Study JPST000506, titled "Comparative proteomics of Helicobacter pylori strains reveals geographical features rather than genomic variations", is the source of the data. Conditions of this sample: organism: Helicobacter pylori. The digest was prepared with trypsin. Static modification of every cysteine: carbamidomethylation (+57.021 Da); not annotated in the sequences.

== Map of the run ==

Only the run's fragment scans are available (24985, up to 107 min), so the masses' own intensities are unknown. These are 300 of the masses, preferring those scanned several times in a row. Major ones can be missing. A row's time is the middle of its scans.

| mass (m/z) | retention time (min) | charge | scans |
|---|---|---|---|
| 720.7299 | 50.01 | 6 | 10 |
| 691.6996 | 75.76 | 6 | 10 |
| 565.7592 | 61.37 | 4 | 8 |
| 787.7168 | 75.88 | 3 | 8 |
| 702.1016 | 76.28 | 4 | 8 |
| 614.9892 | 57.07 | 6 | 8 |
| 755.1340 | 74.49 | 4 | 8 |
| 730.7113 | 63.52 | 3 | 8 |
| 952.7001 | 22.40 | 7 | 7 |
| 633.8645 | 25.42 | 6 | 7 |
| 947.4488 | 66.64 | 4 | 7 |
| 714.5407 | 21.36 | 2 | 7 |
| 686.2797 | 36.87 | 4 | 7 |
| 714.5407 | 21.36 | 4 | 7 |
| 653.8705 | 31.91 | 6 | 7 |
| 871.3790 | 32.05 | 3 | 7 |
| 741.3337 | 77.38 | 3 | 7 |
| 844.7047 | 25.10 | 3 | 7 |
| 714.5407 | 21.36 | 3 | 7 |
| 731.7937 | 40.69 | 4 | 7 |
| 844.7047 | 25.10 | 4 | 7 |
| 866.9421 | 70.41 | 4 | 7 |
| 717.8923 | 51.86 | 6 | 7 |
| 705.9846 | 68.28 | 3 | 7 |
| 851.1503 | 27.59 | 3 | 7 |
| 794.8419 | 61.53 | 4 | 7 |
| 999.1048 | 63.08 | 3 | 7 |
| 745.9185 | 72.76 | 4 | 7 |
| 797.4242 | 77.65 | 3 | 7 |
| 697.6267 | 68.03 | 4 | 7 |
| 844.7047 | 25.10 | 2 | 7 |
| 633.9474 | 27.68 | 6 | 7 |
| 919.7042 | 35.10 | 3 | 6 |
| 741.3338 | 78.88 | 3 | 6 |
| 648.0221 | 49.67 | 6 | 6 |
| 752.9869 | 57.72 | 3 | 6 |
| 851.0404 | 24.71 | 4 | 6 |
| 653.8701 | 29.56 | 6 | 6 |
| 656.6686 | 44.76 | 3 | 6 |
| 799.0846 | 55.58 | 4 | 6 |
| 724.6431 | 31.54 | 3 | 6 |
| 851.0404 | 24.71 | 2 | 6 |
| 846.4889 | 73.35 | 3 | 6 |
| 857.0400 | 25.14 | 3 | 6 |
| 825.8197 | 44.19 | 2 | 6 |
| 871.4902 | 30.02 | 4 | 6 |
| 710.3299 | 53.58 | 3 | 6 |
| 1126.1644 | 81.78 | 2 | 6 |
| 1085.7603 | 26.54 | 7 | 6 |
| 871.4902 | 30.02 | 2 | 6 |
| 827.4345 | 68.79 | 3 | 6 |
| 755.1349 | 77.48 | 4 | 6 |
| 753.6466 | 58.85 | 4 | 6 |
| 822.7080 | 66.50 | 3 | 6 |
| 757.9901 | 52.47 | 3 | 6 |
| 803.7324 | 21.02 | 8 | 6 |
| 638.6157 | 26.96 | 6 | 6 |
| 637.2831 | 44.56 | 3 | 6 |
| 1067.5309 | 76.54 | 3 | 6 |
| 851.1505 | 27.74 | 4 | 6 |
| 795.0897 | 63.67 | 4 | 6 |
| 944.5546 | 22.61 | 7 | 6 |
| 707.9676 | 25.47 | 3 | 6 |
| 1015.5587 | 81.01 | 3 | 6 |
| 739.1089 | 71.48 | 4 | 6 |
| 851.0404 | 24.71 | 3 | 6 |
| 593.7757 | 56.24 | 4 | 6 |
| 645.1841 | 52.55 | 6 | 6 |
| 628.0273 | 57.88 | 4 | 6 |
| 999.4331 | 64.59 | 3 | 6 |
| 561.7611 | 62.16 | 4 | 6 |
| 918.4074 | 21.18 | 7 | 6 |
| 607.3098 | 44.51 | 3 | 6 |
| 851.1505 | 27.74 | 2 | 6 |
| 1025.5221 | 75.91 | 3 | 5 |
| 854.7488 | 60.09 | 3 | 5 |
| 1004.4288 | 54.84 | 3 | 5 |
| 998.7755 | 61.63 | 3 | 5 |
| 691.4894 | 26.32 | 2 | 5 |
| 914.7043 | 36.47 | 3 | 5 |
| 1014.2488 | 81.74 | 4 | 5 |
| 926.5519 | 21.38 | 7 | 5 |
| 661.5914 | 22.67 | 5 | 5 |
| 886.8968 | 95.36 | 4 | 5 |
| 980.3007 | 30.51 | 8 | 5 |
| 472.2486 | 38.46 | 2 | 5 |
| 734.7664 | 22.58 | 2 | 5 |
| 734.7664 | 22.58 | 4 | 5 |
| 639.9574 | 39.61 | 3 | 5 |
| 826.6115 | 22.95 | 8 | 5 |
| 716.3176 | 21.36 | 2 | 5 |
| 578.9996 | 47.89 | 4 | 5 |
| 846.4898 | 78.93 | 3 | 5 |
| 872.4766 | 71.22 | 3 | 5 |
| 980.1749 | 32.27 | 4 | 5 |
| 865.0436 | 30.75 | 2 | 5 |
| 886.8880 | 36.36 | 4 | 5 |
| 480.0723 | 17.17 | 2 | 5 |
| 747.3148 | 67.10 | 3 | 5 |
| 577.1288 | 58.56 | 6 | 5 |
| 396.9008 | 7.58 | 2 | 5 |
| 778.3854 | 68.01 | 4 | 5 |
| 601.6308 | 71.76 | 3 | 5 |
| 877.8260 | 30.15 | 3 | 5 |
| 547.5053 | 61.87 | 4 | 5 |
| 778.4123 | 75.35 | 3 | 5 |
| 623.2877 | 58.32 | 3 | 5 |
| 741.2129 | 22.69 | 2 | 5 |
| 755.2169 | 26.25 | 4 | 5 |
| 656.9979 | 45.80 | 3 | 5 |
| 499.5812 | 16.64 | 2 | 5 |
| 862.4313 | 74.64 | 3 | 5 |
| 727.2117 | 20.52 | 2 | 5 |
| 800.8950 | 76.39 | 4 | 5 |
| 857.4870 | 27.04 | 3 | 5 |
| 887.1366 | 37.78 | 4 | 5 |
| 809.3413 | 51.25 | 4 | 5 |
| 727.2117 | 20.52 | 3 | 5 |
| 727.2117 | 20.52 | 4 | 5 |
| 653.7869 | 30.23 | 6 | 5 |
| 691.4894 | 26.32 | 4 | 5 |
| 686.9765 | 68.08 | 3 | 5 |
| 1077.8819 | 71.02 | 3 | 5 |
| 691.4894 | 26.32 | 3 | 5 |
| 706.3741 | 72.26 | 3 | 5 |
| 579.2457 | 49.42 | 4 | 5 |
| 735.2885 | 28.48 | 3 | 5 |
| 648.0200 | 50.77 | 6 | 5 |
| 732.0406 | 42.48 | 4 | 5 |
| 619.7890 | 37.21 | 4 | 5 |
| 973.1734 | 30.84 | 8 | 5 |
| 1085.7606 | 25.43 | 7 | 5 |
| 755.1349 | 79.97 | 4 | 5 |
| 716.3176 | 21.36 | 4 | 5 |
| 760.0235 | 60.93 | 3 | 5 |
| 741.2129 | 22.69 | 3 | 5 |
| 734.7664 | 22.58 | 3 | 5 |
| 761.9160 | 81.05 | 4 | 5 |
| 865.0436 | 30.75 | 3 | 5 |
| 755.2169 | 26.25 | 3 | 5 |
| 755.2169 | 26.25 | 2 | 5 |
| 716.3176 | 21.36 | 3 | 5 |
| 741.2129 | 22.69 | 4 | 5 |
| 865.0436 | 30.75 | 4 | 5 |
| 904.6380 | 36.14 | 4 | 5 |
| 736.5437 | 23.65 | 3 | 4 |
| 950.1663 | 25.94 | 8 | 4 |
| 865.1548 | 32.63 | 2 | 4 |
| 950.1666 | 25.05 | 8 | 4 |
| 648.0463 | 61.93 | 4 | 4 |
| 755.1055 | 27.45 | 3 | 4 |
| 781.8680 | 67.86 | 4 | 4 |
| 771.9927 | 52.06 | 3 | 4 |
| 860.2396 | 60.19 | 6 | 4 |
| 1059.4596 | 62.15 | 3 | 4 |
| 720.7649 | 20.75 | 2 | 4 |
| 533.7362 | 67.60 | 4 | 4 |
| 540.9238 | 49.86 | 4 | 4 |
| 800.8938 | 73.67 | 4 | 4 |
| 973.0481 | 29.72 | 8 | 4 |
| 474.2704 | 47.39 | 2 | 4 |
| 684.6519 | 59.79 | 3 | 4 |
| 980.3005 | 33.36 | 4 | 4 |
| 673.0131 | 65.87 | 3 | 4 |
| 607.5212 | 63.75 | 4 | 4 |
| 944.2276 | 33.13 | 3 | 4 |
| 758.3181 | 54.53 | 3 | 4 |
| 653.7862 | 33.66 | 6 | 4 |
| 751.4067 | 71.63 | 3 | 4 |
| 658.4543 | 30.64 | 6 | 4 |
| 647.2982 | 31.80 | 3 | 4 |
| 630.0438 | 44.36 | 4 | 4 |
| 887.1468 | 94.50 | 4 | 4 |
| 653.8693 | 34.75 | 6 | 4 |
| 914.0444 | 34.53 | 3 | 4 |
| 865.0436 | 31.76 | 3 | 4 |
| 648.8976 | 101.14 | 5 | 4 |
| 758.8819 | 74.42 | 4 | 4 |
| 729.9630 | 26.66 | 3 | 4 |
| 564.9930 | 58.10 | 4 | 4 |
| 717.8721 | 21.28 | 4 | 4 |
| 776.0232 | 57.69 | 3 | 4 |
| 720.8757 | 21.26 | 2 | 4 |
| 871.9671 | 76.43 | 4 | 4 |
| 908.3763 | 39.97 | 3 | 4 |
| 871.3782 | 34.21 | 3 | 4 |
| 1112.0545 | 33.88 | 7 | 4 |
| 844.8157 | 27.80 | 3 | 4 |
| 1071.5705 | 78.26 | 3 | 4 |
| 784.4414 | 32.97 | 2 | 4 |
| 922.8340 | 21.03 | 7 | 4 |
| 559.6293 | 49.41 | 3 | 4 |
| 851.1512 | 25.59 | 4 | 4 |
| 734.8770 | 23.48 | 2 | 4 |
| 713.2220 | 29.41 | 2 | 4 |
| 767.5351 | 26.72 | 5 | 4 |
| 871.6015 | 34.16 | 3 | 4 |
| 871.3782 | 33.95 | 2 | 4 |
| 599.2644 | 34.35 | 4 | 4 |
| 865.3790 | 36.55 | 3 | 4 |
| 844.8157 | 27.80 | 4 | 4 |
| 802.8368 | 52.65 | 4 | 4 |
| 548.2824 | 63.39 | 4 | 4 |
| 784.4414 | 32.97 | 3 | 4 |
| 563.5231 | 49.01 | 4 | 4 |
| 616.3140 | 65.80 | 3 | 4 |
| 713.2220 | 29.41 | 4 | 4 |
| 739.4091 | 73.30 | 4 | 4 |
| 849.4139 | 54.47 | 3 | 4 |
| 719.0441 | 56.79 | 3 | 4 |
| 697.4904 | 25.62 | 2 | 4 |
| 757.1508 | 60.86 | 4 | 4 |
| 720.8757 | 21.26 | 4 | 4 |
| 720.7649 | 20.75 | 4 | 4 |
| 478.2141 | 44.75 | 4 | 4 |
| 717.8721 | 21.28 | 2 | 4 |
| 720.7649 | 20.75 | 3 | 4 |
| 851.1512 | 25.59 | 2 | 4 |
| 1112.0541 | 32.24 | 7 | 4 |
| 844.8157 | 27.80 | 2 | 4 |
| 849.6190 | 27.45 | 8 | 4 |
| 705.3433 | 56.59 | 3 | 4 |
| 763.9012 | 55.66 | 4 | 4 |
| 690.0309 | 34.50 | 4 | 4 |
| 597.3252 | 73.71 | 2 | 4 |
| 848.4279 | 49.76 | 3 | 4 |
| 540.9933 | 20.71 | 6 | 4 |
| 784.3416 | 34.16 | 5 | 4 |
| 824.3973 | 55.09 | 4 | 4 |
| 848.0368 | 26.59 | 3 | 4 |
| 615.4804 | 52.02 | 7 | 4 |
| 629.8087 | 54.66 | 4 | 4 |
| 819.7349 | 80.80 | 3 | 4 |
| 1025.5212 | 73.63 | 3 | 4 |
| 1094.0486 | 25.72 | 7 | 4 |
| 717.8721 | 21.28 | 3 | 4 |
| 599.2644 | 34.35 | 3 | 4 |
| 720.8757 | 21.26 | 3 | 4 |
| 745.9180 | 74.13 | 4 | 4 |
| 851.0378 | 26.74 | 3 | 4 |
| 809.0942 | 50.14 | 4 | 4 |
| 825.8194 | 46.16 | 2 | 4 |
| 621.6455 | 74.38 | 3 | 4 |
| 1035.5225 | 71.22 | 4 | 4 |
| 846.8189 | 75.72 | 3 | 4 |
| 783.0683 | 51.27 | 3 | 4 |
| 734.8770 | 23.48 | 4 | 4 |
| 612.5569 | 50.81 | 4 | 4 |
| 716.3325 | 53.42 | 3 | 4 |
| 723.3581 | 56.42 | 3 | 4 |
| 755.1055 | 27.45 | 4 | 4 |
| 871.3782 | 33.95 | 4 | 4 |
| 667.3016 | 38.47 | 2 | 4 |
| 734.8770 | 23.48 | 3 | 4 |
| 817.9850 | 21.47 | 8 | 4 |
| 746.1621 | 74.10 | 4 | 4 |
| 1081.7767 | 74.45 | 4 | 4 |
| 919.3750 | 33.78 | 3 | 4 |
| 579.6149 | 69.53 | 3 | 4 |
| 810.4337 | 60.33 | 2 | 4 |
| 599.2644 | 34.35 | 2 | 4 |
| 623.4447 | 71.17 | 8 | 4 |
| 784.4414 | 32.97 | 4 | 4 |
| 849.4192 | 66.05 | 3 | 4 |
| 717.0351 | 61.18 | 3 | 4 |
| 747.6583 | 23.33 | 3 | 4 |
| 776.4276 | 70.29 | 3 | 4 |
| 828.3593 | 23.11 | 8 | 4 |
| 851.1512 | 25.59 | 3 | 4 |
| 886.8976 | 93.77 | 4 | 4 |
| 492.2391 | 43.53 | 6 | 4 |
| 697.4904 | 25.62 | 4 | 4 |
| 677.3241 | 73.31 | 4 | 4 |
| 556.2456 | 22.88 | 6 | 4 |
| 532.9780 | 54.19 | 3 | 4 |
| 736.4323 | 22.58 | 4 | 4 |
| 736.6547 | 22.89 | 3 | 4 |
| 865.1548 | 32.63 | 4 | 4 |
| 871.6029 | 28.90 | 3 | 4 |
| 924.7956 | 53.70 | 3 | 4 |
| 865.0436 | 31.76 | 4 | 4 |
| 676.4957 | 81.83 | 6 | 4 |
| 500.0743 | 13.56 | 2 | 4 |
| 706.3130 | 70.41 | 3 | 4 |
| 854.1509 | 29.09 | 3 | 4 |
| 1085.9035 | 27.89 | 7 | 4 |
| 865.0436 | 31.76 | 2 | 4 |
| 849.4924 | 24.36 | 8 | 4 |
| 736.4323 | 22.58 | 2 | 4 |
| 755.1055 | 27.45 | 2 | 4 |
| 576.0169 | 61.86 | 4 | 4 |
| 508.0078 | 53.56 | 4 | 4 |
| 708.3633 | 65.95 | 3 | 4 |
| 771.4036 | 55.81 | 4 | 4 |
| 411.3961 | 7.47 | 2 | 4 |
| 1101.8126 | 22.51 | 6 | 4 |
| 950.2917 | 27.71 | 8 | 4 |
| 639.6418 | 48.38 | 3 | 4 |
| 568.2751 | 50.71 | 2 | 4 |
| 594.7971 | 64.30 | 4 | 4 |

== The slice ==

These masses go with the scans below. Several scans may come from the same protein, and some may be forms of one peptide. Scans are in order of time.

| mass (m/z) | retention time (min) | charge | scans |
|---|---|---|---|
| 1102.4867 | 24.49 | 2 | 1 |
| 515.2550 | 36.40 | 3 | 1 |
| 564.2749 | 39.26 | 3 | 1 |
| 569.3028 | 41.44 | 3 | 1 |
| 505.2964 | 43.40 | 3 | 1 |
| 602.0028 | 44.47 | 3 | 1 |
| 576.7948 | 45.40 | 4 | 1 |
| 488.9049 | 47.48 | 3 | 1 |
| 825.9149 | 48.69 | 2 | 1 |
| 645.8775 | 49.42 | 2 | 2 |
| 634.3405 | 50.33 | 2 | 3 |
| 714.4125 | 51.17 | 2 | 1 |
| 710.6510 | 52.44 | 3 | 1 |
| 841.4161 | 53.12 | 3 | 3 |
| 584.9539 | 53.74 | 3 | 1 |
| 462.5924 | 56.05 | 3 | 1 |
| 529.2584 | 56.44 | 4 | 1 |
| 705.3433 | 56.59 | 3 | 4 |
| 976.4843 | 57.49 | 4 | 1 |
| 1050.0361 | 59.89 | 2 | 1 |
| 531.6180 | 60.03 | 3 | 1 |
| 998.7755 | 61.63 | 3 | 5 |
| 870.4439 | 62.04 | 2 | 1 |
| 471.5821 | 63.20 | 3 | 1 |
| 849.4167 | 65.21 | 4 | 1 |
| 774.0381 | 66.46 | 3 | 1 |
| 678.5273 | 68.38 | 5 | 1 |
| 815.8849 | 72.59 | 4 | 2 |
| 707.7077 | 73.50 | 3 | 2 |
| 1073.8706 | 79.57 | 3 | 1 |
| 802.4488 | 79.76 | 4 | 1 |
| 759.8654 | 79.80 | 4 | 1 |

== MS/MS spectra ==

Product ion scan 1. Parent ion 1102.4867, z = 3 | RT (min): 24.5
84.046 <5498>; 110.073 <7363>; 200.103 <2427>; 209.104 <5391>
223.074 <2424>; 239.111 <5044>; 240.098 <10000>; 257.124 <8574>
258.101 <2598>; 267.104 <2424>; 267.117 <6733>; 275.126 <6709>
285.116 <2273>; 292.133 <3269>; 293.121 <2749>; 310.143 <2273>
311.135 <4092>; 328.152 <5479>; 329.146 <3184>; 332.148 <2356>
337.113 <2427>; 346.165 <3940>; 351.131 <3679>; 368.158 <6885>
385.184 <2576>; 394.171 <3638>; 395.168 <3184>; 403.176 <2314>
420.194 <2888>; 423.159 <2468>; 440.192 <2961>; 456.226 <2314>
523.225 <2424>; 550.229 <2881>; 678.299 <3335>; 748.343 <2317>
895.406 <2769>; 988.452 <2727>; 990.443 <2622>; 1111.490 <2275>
Sequence: unknown

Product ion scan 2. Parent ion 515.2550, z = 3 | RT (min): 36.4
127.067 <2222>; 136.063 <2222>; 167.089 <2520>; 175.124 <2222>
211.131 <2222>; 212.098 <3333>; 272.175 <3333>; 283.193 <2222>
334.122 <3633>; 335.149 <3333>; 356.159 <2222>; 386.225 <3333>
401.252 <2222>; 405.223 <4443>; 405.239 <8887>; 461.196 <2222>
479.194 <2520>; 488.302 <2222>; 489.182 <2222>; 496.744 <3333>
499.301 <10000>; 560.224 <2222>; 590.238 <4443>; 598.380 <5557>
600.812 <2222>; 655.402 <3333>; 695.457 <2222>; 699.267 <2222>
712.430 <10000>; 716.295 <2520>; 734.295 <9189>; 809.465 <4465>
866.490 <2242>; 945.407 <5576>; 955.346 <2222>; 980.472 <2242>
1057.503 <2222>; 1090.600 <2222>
Sequence: M(+15.99)WEQSGPGGVINPR [fair, 75%] / M(+15.99)WQQSGPGGVINPR picked at isotope +1 [speculative, 10%]
Another sequence also explains some of the peaks.
Protein: a variant or close relative of Outer membrane beta-barrel protein HofC (hofC, A0A0T6M6C4), if the peptide is right
Fragments explained for the first candidate: y2 = 272.175, b2 = 334.122, y8 2+ = 405.239, y4 = 499.301, y5 = 598.380, y6 = 655.402, y8 = 809.465, y9 = 866.490

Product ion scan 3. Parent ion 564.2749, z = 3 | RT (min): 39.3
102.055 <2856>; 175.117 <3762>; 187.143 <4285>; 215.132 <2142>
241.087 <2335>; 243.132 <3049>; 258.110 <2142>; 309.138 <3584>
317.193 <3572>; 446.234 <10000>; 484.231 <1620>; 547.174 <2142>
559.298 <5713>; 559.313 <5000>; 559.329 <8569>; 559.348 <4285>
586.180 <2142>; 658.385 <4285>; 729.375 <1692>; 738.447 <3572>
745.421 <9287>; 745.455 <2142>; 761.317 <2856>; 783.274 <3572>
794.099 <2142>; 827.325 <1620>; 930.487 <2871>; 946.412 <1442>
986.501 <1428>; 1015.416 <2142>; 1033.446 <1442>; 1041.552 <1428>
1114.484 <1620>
Sequence: TIECQEGQSVLEAAR [firm, 99%]
Protein: NADH dehydrogenase (B0X69_08510, A0A4Y4WQZ7)
Peaks accounted for: imm. E = 102.055, y1 = 175.117, a2 = 187.143, internal IE = 243.132, internal QE = 258.110, y3 = 317.193, y4 = 446.234, y5 = 559.313, y6 = 658.385, y7 = 745.421, b6 = 761.317, y9 = 930.487, b8 = 946.412, b9-H2O = 1015.416, b9 = 1033.446, y10-H2O = 1041.552, b10-H2O = 1114.484

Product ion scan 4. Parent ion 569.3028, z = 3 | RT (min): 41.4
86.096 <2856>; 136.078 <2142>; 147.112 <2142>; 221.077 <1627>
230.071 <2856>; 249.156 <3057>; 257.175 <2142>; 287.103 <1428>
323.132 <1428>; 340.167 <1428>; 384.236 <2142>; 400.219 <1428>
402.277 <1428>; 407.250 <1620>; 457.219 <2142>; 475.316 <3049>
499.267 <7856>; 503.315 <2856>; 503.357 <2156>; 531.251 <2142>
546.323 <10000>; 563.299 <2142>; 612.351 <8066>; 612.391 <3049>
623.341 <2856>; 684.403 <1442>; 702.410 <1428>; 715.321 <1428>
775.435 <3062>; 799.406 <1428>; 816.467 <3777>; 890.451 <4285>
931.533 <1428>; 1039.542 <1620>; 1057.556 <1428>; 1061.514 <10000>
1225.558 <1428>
Sequence: RVQDLYDNGVASLQK [firm, 99%]
Protein: 36 kDa antigen (HP_1488, P94851) (or a close relative)
Peaks accounted for: imm. L/I = 86.096, imm. Y = 136.078, y1 = 147.112, b3 = 384.236, y8-NH3 2+ = 400.219, b4 = 499.267, b9 2+ = 531.251, y5 = 546.323, parent-H2O 3+ = 563.299, b5 = 612.351, y7-H2O = 684.403, y7 = 702.410, y8 = 816.467, b7 = 890.451, b9 = 1061.514

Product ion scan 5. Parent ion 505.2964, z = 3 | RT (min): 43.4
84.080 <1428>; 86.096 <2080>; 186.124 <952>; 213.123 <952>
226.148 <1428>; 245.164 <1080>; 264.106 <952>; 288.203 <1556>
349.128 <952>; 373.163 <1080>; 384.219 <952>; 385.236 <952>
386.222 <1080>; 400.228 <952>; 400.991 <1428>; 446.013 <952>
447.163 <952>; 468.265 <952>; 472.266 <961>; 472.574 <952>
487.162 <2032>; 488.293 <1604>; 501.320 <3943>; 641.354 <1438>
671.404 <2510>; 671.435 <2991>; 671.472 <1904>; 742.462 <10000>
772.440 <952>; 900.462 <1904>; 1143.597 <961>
Sequence: ATKEAGTIAGLNVLR [good, 90%]
Protein: Chaperone protein DnaK (dnaK, Q9ZMW4)
Peaks accounted for: imm. K-NH3 = 84.080, imm. L/I = 86.096, y2 = 288.203, y4 = 501.320, y13 2+ = 671.404, y6 = 671.435, y7 = 742.462, b8 = 772.440, b10 = 900.462

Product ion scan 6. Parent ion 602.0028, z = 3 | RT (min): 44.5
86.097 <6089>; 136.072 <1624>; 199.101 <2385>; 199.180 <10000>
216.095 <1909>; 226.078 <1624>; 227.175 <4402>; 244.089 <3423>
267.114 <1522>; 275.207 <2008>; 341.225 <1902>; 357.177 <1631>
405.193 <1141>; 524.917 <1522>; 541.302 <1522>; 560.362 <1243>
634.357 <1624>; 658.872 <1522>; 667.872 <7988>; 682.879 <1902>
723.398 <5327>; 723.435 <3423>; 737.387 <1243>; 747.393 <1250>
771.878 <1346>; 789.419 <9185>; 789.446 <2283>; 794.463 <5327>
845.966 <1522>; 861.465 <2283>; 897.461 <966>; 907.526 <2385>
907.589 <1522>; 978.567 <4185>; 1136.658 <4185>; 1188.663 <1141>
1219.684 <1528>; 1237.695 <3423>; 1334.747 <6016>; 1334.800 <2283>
Sequence: IINEPTSAALAYGLDKK [firm, 99%]
Protein: Chaperone protein DnaK (dnaK, Q9ZMW4)
Peaks accounted for: imm. L/I = 86.097, a2 = 199.180, b2 = 227.175, y2 = 275.207, b3 = 341.225, internal INE = 357.177, internal PTSAAL = 541.302, y13-H2O 2+ = 658.872, y13 2+ = 667.872, y6 = 723.398, b7-H2O = 737.387, y15 2+ = 789.419, y16 2+ = 845.966, b9 = 897.461, y8 = 907.526, y9 = 978.567, y12-H2O = 1219.684, y12 = 1237.695, y13 = 1334.747

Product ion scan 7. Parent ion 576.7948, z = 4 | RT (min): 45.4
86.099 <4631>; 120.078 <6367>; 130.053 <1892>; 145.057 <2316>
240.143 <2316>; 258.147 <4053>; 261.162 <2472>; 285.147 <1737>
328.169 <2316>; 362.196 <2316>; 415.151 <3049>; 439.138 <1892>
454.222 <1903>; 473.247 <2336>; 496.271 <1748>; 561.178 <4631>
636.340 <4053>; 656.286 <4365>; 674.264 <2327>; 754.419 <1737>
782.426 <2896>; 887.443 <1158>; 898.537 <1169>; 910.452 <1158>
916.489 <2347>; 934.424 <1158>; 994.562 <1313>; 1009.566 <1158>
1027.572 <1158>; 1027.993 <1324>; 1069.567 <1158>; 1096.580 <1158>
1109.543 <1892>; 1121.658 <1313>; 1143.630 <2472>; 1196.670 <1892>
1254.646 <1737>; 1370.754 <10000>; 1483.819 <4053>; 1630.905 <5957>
Sequence: DGDSGEIFIVQARPETVQSQK [good, 90%]
Protein: a variant or close relative of Phosphoenolpyruvate synthase (ppsA, Q9ZMV4)
Peaks accounted for: imm. L/I = 86.099, imm. F = 120.078, y2-NH3 = 258.147, internal IF = 261.162, y3 = 362.196, y4-NH3 = 473.247, b6 = 561.178, y11 2+ = 636.340, b7 = 674.264, y8 = 916.489, b9 = 934.424, y10 = 1143.630, y11-NH3 = 1254.646, y12 = 1370.754, y13 = 1483.819, y14 = 1630.905

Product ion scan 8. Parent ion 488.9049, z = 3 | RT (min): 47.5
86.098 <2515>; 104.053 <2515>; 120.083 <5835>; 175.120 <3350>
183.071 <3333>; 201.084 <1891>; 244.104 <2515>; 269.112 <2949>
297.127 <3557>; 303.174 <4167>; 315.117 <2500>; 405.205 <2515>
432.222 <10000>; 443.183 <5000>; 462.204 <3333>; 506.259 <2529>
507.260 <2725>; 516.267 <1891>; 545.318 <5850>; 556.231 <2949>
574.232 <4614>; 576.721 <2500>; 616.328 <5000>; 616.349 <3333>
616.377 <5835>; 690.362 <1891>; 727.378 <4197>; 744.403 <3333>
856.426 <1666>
Sequence: EANQMFQALEQR [firm, 99%]
Protein: Large ribosomal subunit protein uL4 (rplD, P56032)
Peaks accounted for: imm. L/I = 86.098, imm. M = 104.053, imm. F = 120.083, y1 = 175.120, b2 = 201.084, y2 = 303.174, y3 = 432.222, b4 = 443.183, b5 = 574.232, y5 = 616.349, y6-NH3 = 727.378, y6 = 744.403

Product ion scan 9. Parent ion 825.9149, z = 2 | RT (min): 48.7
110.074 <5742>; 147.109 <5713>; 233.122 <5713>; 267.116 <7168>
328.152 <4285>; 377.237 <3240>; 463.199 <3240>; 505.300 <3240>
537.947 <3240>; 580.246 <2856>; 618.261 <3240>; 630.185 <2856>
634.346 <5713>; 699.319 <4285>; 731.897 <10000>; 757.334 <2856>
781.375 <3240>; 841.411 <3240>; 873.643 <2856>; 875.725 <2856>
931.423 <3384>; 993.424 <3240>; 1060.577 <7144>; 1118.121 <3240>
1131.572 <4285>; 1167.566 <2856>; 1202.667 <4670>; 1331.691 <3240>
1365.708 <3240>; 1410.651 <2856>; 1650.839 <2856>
Sequence: STPYAAQQAVESALSK [good, 90%]
Protein: Small ribosomal subunit protein uS11 (rpsK, Q9ZJT3)
Peaks accounted for: y5 = 505.300, y6 = 634.346, y10 = 1060.577, y13 = 1365.708, parent = 1650.839

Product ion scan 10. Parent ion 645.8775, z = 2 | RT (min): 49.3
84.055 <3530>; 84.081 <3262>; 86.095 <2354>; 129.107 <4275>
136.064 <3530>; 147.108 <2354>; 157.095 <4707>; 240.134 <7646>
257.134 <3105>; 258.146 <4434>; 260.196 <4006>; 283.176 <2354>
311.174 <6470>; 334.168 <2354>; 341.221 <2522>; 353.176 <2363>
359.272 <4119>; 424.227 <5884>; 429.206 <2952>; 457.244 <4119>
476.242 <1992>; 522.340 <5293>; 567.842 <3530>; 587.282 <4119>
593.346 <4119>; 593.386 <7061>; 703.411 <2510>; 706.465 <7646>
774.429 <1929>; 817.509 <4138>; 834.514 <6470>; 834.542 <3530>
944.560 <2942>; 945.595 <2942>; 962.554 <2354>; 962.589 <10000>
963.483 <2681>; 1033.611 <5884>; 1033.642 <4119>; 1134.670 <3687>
Sequence: GVTAQQIAYVLK [firm, 99%]
Protein: a variant or close relative of Hop family adhesin AlpB (alpB, A0A7K1P1C6)
Peaks accounted for: imm. K-NH3 = 84.081, imm. L/I = 86.095, b2 = 157.095, b3-H2O = 240.134, b3 = 258.146, y2 = 260.196, b4-H2O = 311.174, y3 = 359.272, b5 = 457.244, y4 = 522.340, y10 2+ = 567.842, y6 = 706.465, y7 = 834.514, y8 = 962.554, y9 = 1033.611, y10 = 1134.670

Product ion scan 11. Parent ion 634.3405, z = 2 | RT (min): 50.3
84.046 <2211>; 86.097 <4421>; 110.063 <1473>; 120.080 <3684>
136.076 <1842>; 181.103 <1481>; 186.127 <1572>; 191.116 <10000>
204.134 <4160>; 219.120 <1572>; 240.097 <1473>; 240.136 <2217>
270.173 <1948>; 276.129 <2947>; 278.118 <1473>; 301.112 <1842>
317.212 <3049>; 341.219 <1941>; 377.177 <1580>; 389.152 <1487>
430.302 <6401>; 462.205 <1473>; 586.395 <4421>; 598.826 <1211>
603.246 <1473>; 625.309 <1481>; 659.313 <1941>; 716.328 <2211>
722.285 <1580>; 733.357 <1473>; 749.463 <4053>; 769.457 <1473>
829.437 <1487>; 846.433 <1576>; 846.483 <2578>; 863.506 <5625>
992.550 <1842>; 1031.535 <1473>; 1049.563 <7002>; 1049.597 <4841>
Sequence: AFGENYGVLLGK [firm, 99%]
Protein: Thiol peroxidase (tpx, Q9ZKE7)
Peaks accounted for: imm. E-H2O = 84.046, imm. L/I = 86.097, imm. F = 120.080, imm. Y = 136.076, y2-H2O = 186.127, a2 = 191.116, y2 = 204.134, y3 = 317.212, y4 = 430.302, y6 = 586.395, y11 2+ = 598.826, b7-NH3 = 722.285, y7 = 749.463, y8-NH3 = 846.483, y8 = 863.506, y9 = 992.550, y10-H2O = 1031.535, y10 = 1049.563

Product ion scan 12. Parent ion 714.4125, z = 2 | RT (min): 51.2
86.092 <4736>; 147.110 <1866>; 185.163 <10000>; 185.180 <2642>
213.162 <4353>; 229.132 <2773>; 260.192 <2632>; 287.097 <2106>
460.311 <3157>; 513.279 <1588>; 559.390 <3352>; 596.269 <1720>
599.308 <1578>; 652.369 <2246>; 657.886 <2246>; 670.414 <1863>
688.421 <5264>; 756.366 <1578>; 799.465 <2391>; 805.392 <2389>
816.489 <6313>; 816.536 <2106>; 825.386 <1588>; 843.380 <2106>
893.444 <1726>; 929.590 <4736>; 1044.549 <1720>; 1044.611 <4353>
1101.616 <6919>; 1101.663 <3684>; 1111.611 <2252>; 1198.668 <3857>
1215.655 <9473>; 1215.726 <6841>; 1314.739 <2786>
Sequence: LVNGDLQEVSLLK [firm, 99%]
Protein: a variant or close relative of Thiol peroxidase (tpx, Q9ZKE7)
Peaks accounted for: a2 = 185.163, b2 = 213.162, y2 = 260.192, internal NGD = 287.097, y4 = 460.311, y5 = 559.390, y6-H2O = 670.414, y6 = 688.421, y7-NH3 = 799.465, y7 = 816.489, y9 = 1044.611, y10 = 1101.616, y11 = 1215.655, y12 = 1314.739

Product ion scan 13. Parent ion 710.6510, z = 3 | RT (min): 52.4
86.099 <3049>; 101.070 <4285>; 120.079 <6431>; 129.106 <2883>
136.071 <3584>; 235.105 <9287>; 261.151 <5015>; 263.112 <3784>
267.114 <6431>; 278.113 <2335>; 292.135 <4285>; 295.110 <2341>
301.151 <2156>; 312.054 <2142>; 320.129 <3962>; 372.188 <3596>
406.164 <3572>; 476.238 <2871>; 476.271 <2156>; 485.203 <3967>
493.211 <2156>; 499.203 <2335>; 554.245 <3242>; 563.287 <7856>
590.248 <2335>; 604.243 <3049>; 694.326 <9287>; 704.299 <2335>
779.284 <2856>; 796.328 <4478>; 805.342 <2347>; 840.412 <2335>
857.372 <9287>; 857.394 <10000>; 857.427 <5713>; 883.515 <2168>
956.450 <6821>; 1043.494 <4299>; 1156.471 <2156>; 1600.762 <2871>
Sequence: DFGFSNQYQSVYMSSQNK [firm, 99%]
Protein: TonB-dependent receptor family protein (F7218_04630, A0A7K1P0Z6)
Peaks accounted for: imm. Q = 101.070, imm. F = 120.079, a2 = 235.105, y2 = 261.151, internal YM-CO = 267.114, a3 = 292.135, internal YM = 295.110, b3 = 320.129, y3-NH3 = 372.188, y4 = 476.238, y5 = 563.287, y6 = 694.326, b7-NH3 = 779.284, b7 = 796.328, y7 = 857.372, y8 = 956.450, y9 = 1043.494, b10-H2O = 1156.471

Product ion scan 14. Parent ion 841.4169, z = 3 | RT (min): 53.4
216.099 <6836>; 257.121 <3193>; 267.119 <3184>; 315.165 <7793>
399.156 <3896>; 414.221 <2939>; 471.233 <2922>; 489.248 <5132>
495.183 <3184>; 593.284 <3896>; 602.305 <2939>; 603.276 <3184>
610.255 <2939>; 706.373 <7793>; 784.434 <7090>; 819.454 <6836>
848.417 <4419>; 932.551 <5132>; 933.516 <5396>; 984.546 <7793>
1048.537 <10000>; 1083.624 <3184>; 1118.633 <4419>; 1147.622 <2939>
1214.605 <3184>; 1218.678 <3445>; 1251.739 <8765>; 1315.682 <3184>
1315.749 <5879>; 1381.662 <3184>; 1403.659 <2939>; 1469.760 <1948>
Sequence: SQVFSTAEDNQPAVSIM(+15.99)VLQGER [good, 90%]
Protein: Chaperone protein DnaK (dnaK, Q9ZMW4)
Peaks accounted for: b2 = 216.099, b3 = 315.165, y4-H2O = 471.233, y4 = 489.248, y7 = 848.417, y9-CH4SO = 984.546, y9 = 1048.537, y10 = 1147.622, y12 = 1315.682

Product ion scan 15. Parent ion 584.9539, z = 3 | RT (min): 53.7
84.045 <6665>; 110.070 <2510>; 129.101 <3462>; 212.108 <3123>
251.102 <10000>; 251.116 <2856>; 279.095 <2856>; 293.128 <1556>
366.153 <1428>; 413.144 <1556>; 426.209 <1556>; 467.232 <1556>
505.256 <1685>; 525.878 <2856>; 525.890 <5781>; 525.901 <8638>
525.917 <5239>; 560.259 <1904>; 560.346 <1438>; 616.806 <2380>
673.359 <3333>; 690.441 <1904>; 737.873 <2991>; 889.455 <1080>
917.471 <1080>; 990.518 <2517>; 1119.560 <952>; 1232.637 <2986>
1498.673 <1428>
Sequence: DYEILETTHEVFEK [good, 90%]
Protein: Aspartate-semialdehyde dehydrogenase (asd, Q9ZK28)
Peaks accounted for: imm. E-H2O = 84.045, imm. H = 110.070, y1-H2O = 129.101, a2 = 251.102, b2 = 279.095, y4-NH3 = 505.256, y9 2+ = 560.259, y10 2+ = 616.806, y11 2+ = 673.359, y12 2+ = 737.873, y7 = 889.455, y10 = 1232.637

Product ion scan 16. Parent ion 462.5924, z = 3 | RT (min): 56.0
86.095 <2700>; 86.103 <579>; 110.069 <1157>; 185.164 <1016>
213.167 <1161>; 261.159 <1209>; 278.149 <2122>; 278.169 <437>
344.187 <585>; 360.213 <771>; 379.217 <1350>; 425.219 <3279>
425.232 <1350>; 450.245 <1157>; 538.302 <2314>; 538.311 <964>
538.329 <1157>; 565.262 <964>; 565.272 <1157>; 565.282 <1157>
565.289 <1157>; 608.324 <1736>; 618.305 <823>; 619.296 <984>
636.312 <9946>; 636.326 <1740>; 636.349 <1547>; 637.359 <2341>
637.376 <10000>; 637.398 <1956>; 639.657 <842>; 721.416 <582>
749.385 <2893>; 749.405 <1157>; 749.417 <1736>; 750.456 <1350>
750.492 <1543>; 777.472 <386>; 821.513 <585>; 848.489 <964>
Sequence: HLQADAIVLFMK [firm, 99%]
Protein: DNA protection during starvation protein (dps, P43313)
Peaks accounted for: imm. L/I = 86.095, imm. H = 110.069, internal LF = 261.159, y2 = 278.149, y3 = 425.219, b4 = 450.245, y4 = 538.302, b5 = 565.272, b6-H2O = 618.305, b6-NH3 = 619.296, b6 = 636.312, y5 = 637.376, b7 = 749.385, y6 = 750.456

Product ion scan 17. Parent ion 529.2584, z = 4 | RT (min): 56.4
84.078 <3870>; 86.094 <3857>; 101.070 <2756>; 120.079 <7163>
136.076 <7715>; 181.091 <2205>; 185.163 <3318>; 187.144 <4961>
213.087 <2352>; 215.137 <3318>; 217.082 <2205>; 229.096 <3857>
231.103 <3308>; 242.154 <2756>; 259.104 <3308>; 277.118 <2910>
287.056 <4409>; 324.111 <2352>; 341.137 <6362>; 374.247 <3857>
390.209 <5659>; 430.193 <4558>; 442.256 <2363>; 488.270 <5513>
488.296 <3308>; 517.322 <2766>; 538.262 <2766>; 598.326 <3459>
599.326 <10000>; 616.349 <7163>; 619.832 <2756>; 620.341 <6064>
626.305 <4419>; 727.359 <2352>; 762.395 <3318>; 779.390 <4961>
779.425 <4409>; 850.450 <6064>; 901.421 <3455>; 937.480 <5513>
Sequence: TLQTEAQEFESAYQNNLK [good, 90%]
Protein: M3 family oligoendopeptidase (F7218_01730, A0A7K1NZH6)
Peaks accounted for: imm. L/I = 86.094, imm. Q = 101.070, imm. F = 120.079, imm. Y = 136.076, a2 = 187.144, b2 = 215.137, internal ES = 217.082, internal NN = 229.096, internal EF = 277.118, y3 = 374.247, y6 2+ = 390.209, internal QTEA = 430.193, y4 = 488.296, y5-NH3 = 599.326, y5 = 616.349, b6-H2O = 626.305, y6-NH3 = 762.395, y6 = 779.390, y7 = 850.450, b8 = 901.421, y8 = 937.480

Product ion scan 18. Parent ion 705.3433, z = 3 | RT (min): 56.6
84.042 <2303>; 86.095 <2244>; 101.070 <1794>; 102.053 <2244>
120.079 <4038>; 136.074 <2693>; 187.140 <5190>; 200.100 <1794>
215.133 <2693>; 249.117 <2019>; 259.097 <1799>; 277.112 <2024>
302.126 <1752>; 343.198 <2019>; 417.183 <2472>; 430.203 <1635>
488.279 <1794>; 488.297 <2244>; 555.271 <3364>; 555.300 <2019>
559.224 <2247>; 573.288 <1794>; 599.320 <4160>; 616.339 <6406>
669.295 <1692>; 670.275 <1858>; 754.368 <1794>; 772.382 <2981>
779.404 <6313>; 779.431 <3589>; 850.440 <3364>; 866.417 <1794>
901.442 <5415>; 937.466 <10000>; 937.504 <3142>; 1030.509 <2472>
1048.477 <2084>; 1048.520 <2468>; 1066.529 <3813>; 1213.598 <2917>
Same neutral mass as scan 17, at another charge and at about the same time. Recurring here: that scan's b8, y5, y6, y7 and y8.
Sequence: TLQTEAQEFESAYQNNLK [firm, 99%]
Protein: M3 family oligoendopeptidase (F7218_01730, A0A7K1NZH6)
Peaks accounted for: imm. L/I = 86.095, imm. Q = 101.070, imm. E = 102.053, imm. F = 120.079, imm. Y = 136.074, internal AQ = 200.100, b3 = 343.198, y4 = 488.279, b5-H2O = 555.271, b5 = 573.288, y5-NH3 = 599.320, y5 = 616.339, b7-H2O = 754.368, b7 = 772.382, y6 = 779.404, y7 = 850.440, b8 = 901.442, y8 = 937.466, b9 = 1048.477, y9-H2O = 1048.520, y9 = 1066.529, y10 = 1213.598

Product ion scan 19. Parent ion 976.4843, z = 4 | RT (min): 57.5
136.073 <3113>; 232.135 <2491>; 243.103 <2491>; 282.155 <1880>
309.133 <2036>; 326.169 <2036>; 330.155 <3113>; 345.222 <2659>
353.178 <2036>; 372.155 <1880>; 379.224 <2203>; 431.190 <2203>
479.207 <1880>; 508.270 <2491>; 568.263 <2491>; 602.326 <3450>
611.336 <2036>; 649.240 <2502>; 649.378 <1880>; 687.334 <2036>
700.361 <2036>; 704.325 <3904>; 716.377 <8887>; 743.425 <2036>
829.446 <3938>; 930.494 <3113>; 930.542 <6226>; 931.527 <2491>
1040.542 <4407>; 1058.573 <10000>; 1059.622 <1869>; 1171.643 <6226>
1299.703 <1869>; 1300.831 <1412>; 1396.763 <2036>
Sequence: KNNPYSPQGIETNYYLNQNSYNQIQTINQELGR picked at isotope +1 [tentative, 45%] / KNNPYSPQGIETN(+0.98)YYLNQNSYNQIQTINQELGR [speculative, 10%] / KNNPYSPQGIETNYYLN(+0.98)QNSYNQIQTINQELGR [speculative, 10%] / KNNPYSPQGIETNYYLNQN(+0.98)SYNQIQTINQELGR [speculative, 10%]
The extra dalton could be deamidation or an isotope peak.
Protein: Adhesin-binding fucosylated histo-blood group antigen (babB, Q7WV77), if the peptide is right
Fragments explained for the first candidate: imm. Y = 136.073, y3 = 345.222, y5 = 602.326, b6 = 704.325, y6 = 716.377, y7 = 829.446, y8 = 930.494, y9-H2O = 1040.542, y9 = 1058.573, y10 = 1171.643, y11 = 1299.703

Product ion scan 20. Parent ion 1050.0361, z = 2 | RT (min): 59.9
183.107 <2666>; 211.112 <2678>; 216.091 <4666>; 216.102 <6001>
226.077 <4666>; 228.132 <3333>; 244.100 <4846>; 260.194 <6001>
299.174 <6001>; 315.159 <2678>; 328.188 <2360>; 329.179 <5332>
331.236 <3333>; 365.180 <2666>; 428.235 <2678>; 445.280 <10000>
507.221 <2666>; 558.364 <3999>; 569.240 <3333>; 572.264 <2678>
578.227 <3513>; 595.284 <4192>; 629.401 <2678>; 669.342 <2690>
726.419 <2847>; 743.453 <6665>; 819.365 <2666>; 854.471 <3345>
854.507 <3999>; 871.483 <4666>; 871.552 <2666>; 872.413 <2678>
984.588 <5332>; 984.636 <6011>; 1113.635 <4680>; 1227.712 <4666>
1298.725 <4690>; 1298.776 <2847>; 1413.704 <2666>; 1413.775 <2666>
Sequence: TNLNENDANEIQNAINALK [firm, 99%]
Protein: Chaperone protein DnaK (dnaK, Q9ZMW4)
Peaks accounted for: b2 = 216.102, y2 = 260.194, internal NAI = 299.174, b3 = 329.179, y3 = 331.236, y4 = 445.280, y5 = 558.364, b5 = 572.264, y6 = 629.401, y7-NH3 = 726.419, y7 = 743.453, y8-NH3 = 854.471, y8 = 871.483, y9 = 984.588, y10 = 1113.635, y12 = 1298.725

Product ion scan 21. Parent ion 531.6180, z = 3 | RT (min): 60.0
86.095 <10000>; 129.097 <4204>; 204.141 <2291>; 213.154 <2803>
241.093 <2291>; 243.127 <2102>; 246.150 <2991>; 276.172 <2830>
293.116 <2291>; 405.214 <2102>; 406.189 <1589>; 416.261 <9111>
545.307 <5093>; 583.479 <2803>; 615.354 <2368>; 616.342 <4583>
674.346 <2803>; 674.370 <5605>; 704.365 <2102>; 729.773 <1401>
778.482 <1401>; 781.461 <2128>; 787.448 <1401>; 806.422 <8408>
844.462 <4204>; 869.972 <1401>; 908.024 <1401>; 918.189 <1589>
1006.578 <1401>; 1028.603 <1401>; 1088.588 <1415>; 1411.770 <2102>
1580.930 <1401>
Sequence: IVYEMLGIEEGLAR [good, 90%]
Protein: Large ribosomal subunit protein uL16 (rplP, P56041)
Peaks accounted for: imm. L/I = 86.095, internal YE = 293.116, y4 = 416.261, y5 = 545.307, y6 = 674.346, y7 = 787.448, b7 = 806.422, y8 = 844.462, y10 = 1088.588

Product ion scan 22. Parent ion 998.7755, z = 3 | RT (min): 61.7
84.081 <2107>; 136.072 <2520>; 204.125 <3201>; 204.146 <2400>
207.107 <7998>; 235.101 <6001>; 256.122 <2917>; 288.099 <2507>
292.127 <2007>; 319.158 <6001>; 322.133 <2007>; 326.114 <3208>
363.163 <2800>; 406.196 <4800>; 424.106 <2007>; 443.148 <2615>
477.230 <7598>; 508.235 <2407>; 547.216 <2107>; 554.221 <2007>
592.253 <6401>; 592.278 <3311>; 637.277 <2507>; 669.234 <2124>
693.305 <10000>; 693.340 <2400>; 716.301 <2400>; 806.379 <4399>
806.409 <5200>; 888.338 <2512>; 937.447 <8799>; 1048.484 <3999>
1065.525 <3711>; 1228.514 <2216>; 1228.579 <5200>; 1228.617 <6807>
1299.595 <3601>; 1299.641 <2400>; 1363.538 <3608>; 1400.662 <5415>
Sequence: SFSSSGNNGGNGNGNINTAYQM(+15.99)LTDASDGK [tentative, 60%]
Protein: a variant or close relative of Outer membrane protein (EC574_04840, A0A438ZIQ3), if the peptide is right
Peaks accounted for: imm. K-NH3 = 84.081, y3 = 319.158, internal AYQ = 363.163, y4 = 406.196, y5 = 477.230, y6 = 592.253, y7 = 693.305, y8 = 806.379

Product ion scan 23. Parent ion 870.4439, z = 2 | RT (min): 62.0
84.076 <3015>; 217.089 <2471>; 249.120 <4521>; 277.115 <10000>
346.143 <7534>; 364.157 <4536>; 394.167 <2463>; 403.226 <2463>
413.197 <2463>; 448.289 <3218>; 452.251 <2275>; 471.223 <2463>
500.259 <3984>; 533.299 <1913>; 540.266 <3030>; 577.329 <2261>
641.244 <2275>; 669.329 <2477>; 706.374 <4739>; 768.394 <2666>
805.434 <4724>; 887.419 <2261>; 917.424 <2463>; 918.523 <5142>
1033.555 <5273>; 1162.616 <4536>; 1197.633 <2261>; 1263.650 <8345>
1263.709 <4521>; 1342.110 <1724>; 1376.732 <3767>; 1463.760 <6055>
Sequence: FESLTEDLVEETISK [firm, 99%]
Protein: Chaperone protein DnaK (dnaK, Q9ZMW4)
Peaks accounted for: a2 = 249.120, b2 = 277.115, b3-H2O = 346.143, b3 = 364.157, y7 2+ = 403.226, y4 = 448.289, y5 = 577.329, y6 = 706.374, y7 = 805.434, b8-H2O = 917.424, y8 = 918.523, y9 = 1033.555, y10 = 1162.616, y11 = 1263.650, y12 = 1376.732, y13 = 1463.760

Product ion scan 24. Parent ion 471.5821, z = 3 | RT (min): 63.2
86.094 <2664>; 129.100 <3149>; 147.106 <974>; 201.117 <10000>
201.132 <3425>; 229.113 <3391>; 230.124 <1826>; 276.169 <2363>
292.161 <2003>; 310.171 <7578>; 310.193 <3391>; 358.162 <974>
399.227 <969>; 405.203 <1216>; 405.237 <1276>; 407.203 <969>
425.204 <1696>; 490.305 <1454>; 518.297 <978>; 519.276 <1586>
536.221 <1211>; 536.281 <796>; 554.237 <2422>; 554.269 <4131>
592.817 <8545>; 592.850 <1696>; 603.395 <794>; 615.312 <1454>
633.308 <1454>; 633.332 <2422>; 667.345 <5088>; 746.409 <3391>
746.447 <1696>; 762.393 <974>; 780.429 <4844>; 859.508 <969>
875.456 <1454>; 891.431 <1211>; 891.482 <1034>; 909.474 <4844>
Sequence: DIFKEILEDYK [firm, 99%]
Protein: DNA protection during starvation protein (dps, P43313)
Peaks accounted for: imm. L/I = 86.094, y2 = 310.171, internal LED = 358.162, y3 = 425.204, internal IFKE = 518.297, y8 2+ = 519.276, y4 = 554.237, y9 2+ = 592.817, b5-H2O = 615.312, b5 = 633.332, b6 = 746.409, y6-H2O = 762.393, y6 = 780.429, b7 = 859.508, y7-H2O = 891.431, y7 = 909.474

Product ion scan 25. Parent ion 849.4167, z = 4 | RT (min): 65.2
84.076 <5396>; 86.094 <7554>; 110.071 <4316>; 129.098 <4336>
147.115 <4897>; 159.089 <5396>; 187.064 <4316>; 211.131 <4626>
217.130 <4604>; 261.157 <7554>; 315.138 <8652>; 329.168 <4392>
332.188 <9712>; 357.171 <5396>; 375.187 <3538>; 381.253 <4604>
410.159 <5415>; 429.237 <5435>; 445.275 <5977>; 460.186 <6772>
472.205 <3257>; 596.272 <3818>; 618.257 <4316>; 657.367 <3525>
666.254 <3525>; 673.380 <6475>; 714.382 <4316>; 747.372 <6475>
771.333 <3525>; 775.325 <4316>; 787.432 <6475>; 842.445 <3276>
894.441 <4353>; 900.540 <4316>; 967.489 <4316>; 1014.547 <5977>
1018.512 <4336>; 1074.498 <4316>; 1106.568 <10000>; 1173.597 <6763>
Sequence: GELCGEFPLAVWQTGSGTQTNM(+15.99)NLNEVIANK [good, 90%]
Protein: a variant or close relative of Fumarate hydratase class II (fumC, O25883)
Peaks accounted for: imm. L/I = 86.094, y1 = 147.115, imm. W = 159.089, y2 = 261.157, y3 = 332.188, y4 = 445.275, b4 = 460.186, y6 = 673.380, y7 = 787.432, y9 = 1014.547, b10 = 1074.498

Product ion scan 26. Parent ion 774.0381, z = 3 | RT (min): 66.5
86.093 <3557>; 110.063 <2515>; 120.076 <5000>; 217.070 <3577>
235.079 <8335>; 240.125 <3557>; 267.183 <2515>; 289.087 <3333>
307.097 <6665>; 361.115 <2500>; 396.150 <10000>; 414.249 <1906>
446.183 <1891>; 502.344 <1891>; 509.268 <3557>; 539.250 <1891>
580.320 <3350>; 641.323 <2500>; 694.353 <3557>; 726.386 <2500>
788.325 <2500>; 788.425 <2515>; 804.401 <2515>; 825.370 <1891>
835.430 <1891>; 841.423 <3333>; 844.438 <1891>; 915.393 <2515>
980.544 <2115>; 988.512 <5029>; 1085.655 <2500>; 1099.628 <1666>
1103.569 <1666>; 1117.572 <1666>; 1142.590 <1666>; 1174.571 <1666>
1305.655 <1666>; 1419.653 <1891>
Sequence: TLQAMNELNMGEFFNAYAQK [good, 90%]
Protein: Urease accessory protein UreF (ureF, A0A6F8EFB2)
Peaks accounted for: y4 = 509.268, y5 = 580.320, b6-H2O = 641.323, y6 = 694.353, y7 = 841.423, y8 = 988.512, y10 = 1174.571, y12 = 1419.653

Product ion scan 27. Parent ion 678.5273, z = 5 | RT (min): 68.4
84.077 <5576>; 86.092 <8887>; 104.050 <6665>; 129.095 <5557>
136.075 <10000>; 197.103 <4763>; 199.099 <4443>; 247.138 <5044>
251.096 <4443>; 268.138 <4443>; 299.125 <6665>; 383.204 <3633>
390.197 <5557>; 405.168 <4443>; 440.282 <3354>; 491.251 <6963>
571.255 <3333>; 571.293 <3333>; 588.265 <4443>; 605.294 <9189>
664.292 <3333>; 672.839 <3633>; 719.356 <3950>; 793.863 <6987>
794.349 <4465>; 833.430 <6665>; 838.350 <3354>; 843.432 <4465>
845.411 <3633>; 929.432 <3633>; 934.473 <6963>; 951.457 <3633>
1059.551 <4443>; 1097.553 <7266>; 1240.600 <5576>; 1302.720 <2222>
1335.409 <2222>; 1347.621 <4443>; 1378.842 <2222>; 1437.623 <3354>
Sequence: KFAYSHYDEVSQMVIAATSYYTDINTENK [good, 90%]
Protein: a variant or close relative of Chemotaxis protein (BB406_02945, A0AAE5U7Q5)
Peaks accounted for: imm. Y = 136.075, y3 = 390.197, y4 = 491.251, b9 2+ = 571.255, y5-NH3 = 588.265, y5 = 605.294, b13 2+ = 793.863, y11 = 1347.621

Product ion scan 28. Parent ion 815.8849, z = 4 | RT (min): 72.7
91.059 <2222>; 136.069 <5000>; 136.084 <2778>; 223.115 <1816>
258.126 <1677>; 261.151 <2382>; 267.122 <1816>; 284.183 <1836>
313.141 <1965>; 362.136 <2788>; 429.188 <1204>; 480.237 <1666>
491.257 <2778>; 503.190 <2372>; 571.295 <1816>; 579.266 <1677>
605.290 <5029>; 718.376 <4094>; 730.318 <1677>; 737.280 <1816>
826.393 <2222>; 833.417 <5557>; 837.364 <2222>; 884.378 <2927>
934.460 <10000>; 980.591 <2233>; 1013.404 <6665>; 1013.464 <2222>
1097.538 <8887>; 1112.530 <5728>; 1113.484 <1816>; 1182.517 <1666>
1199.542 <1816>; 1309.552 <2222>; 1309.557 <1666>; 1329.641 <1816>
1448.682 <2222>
Sequence: FAYSHYDEVSQMVIAATSYYTDINTENK [tentative, 60%]
Protein: a variant or close relative of Chemotaxis protein (BB406_02945, A0AAE5U7Q5), if the peptide is right
Peaks accounted for: y2 = 261.151, internal SHYD = 503.190, y5 = 605.290, y6 = 718.376, y8 = 934.460, b8 = 1013.404, b11-H2O = 1309.552, y12 = 1448.682

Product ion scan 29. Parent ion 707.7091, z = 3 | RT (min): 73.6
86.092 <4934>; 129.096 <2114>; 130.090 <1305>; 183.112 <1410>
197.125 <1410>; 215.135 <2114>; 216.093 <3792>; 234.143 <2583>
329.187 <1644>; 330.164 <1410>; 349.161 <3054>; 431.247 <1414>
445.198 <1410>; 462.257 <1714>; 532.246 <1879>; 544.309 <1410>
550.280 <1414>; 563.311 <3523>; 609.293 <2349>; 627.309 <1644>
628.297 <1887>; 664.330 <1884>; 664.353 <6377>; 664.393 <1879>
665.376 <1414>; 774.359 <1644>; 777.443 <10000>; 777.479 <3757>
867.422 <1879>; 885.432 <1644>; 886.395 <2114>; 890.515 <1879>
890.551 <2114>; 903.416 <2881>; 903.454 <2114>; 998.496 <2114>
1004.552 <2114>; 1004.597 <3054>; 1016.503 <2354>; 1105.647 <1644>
Sequence: NTTQSLEEITNIITTIDSK [firm, 99%]
Protein: Methyl-accepting chemotaxis protein (TlpA) (A0A6F8EBP9)
Peaks accounted for: y2 = 234.143, b4 = 445.198, y4 = 462.257, b5 = 532.246, y10-H2O 2+ = 544.309, y5 = 563.311, b6-H2O = 627.309, b6-NH3 = 628.297, y6 = 664.353, y12-H2O 2+ = 665.376, b7 = 774.359, y7 = 777.443, b8-NH3 = 886.395, y8 = 890.515, b8 = 903.416, b9-H2O = 998.496, y9 = 1004.552, b9 = 1016.503

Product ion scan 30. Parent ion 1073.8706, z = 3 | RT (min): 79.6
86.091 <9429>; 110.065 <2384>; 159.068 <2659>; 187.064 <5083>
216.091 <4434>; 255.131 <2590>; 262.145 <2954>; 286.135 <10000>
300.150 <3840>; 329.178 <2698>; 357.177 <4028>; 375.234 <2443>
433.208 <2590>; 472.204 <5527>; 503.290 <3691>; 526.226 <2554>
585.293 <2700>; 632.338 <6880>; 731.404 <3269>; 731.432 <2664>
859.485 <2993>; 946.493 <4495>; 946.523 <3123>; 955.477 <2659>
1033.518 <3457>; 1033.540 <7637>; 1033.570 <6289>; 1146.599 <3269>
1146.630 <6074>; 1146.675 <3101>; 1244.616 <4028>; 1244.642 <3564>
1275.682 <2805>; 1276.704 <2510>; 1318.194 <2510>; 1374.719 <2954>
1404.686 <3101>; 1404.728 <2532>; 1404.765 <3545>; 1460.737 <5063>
Sequence: DAIGDLFSQITESAHTEEELSSKVEQLSR [firm, 99%]
Protein: Chemotaxis protein (BB406_02945, A0AAE5U7Q5)
Peaks accounted for: b3 = 300.150, b4 = 357.177, y3 = 375.234, internal GDLF = 433.208, b5 = 472.204, y4 = 503.290, b6 = 585.293, y5 = 632.338, y6 = 731.404, y7 = 859.485, y8 = 946.523, y9 = 1033.570, y10 = 1146.630, y22 2+ = 1244.616, y11 = 1275.682, y12 = 1404.728, y26 2+ = 1460.737

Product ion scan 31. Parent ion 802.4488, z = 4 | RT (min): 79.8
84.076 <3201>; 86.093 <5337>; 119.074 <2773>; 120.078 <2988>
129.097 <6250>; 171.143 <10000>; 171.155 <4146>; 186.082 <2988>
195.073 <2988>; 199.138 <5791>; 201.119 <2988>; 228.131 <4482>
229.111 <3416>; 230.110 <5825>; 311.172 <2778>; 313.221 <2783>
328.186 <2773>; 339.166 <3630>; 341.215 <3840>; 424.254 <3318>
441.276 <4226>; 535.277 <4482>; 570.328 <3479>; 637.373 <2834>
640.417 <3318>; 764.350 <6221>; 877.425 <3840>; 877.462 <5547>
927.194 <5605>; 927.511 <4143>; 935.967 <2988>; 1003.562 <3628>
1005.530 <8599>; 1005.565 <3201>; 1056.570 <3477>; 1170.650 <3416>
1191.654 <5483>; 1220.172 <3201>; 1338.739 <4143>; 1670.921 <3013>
Sequence: VVTQGGLIVEVLKAEANFFSVKLNDDTTAK [tentative, 60%]
Protein: Sec translocon accessory complex subunit YajC (yajC, A0A7K1NZJ0), if the peptide is right
Peaks accounted for: internal IVEV = 441.276, y5 = 535.277, b7-H2O = 637.373, y7 = 764.350, y8 = 877.425, y26 3+ = 927.194, y17 2+ = 935.967, y28 3+ = 1003.562, y9 = 1005.530, y19 2+ = 1056.570, y11 = 1191.654, y22 2+ = 1220.172

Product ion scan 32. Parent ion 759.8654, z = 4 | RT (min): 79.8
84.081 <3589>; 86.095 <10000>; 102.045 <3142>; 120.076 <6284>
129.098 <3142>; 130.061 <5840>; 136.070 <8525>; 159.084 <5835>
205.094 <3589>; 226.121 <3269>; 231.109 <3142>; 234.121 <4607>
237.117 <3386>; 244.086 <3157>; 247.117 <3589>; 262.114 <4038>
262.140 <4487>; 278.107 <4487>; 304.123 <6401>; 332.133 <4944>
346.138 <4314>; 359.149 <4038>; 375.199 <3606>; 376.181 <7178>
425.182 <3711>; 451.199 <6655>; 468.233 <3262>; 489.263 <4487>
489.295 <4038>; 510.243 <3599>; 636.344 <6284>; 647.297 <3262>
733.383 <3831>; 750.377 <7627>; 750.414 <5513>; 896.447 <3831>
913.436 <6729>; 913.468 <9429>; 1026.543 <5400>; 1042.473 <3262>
Sequence: SSFFNSASDVWTYGFGADALYNFINDK [fair, 70%] / SSFFISASDVWTYGFGADALYNFINDK picked at isotope +1 [speculative, 20%]
Another sequence also explains some of the peaks.
Protein: Adhesin-binding fucosylated histo-blood group antigen (babB, Q7WV77), if the peptide is right
Fragments explained for the first candidate: imm. K-NH3 = 84.081, imm. L/I = 86.095, y2 = 262.140, b3-H2O = 304.123, y3-NH3 = 359.149, internal NFI = 375.199, y3 = 376.181, internal YNF = 425.182, b4-H2O = 451.199, y4 = 489.263, y5 = 636.344, y6 = 750.377, y7 = 913.436, y8 = 1026.543

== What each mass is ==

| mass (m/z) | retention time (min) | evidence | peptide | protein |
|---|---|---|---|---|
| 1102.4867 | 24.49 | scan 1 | unknown | - |
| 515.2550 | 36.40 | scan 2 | M(+15.99)WEQSGPGGVINPR (uncertain) | a variant or close relative of hofC, if the peptide is right |
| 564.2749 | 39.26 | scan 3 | TIECQEGQSVLEAAR | NADH dehydrogenase (A0A4Y4WQZ7) |
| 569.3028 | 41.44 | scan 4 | RVQDLYDNGVASLQK | HP_1488 (or a close relative) |
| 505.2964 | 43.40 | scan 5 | ATKEAGTIAGLNVLR | dnaK |
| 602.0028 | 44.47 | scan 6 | IINEPTSAALAYGLDKK | dnaK |
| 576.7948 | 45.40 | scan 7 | DGDSGEIFIVQARPETVQSQK | a variant or close relative of ppsA |
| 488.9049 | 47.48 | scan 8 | EANQMFQALEQR | rplD |
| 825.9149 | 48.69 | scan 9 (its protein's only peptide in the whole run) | STPYAAQQAVESALSK | rpsK (rests on one peptide) |
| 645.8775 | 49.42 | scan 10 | GVTAQQIAYVLK | a variant or close relative of alpB |
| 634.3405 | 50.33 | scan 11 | AFGENYGVLLGK | tpx |
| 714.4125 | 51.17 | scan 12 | LVNGDLQEVSLLK | a variant or close relative of tpx |
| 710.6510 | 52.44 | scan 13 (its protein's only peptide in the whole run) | DFGFSNQYQSVYMSSQNK | TonB-dependent receptor family protein (A0A7K1P0Z6) (rests on one peptide) |
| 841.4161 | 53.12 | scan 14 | SQVFSTAEDNQPAVSIM(+15.99)VLQGER | dnaK |
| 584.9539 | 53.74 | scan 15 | DYEILETTHEVFEK | asd |
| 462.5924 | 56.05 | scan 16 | HLQADAIVLFMK | dps |
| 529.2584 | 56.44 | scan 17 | TLQTEAQEFESAYQNNLK | M3 family oligoendopeptidase (A0A7K1NZH6) |
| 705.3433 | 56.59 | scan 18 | TLQTEAQEFESAYQNNLK | M3 family oligoendopeptidase (A0A7K1NZH6) |
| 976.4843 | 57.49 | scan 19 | KNNPYSPQGIETNYYLNQNSYNQIQTINQELGR picked at isotope +1 (only a guess) | babB, if the peptide is right |
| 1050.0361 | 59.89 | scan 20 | TNLNENDANEIQNAINALK | dnaK |
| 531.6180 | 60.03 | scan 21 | IVYEMLGIEEGLAR | rplP |
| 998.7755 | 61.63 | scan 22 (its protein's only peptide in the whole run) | SFSSSGNNGGNGNGNINTAYQM(+15.99)LTDASDGK (uncertain) | a variant or close relative of Outer membrane protein (A0A438ZIQ3), if the peptide is right (rests on one peptide) |
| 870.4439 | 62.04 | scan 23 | FESLTEDLVEETISK | dnaK |
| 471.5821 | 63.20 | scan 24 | DIFKEILEDYK | dps |
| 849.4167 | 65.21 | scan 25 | GELCGEFPLAVWQTGSGTQTNM(+15.99)NLNEVIANK | a variant or close relative of fumC |
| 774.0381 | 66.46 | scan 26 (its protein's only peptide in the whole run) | TLQAMNELNMGEFFNAYAQK | ureF (rests on one peptide) |
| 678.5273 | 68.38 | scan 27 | KFAYSHYDEVSQMVIAATSYYTDINTENK | a variant or close relative of Chemotaxis protein (A0AAE5U7Q5) |
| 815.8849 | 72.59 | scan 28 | FAYSHYDEVSQMVIAATSYYTDINTENK (uncertain) | a variant or close relative of Chemotaxis protein (A0AAE5U7Q5), if the peptide is right |
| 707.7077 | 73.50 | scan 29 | NTTQSLEEITNIITTIDSK | Methyl-accepting chemotaxis protein (TlpA) (A0A6F8EBP9) |
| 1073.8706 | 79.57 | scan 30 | DAIGDLFSQITESAHTEEELSSKVEQLSR | Chemotaxis protein (A0AAE5U7Q5) |
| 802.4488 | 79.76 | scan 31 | VVTQGGLIVEVLKAEANFFSVKLNDDTTAK (uncertain) | yajC, if the peptide is right |
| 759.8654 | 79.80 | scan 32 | SSFFNSASDVWTYGFGADALYNFINDK (uncertain) | babB, if the peptide is right |

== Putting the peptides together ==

- Scans 5, 6, 14, 20 and 23: 5 peptides of Chaperone protein DnaK (dnaK, Q9ZMW4). These scans cover residues 152-183, 299-313, 417-439 and 549-567 of its 620 residues.
- Scans 11 and 12: 2 peptides of Thiol peroxidase (tpx, Q9ZKE7) or of its close relatives.
- Scans 16 and 24: 2 peptides of DNA protection during starvation protein (dps, P43313). These scans cover residues 9-20 and 90-100 of its 144 residues.
- Scans 27 and 30: 2 peptides of Chemotaxis protein (BB406_02945, A0AAE5U7Q5) or of its close relatives. Scan 28 may belong here too.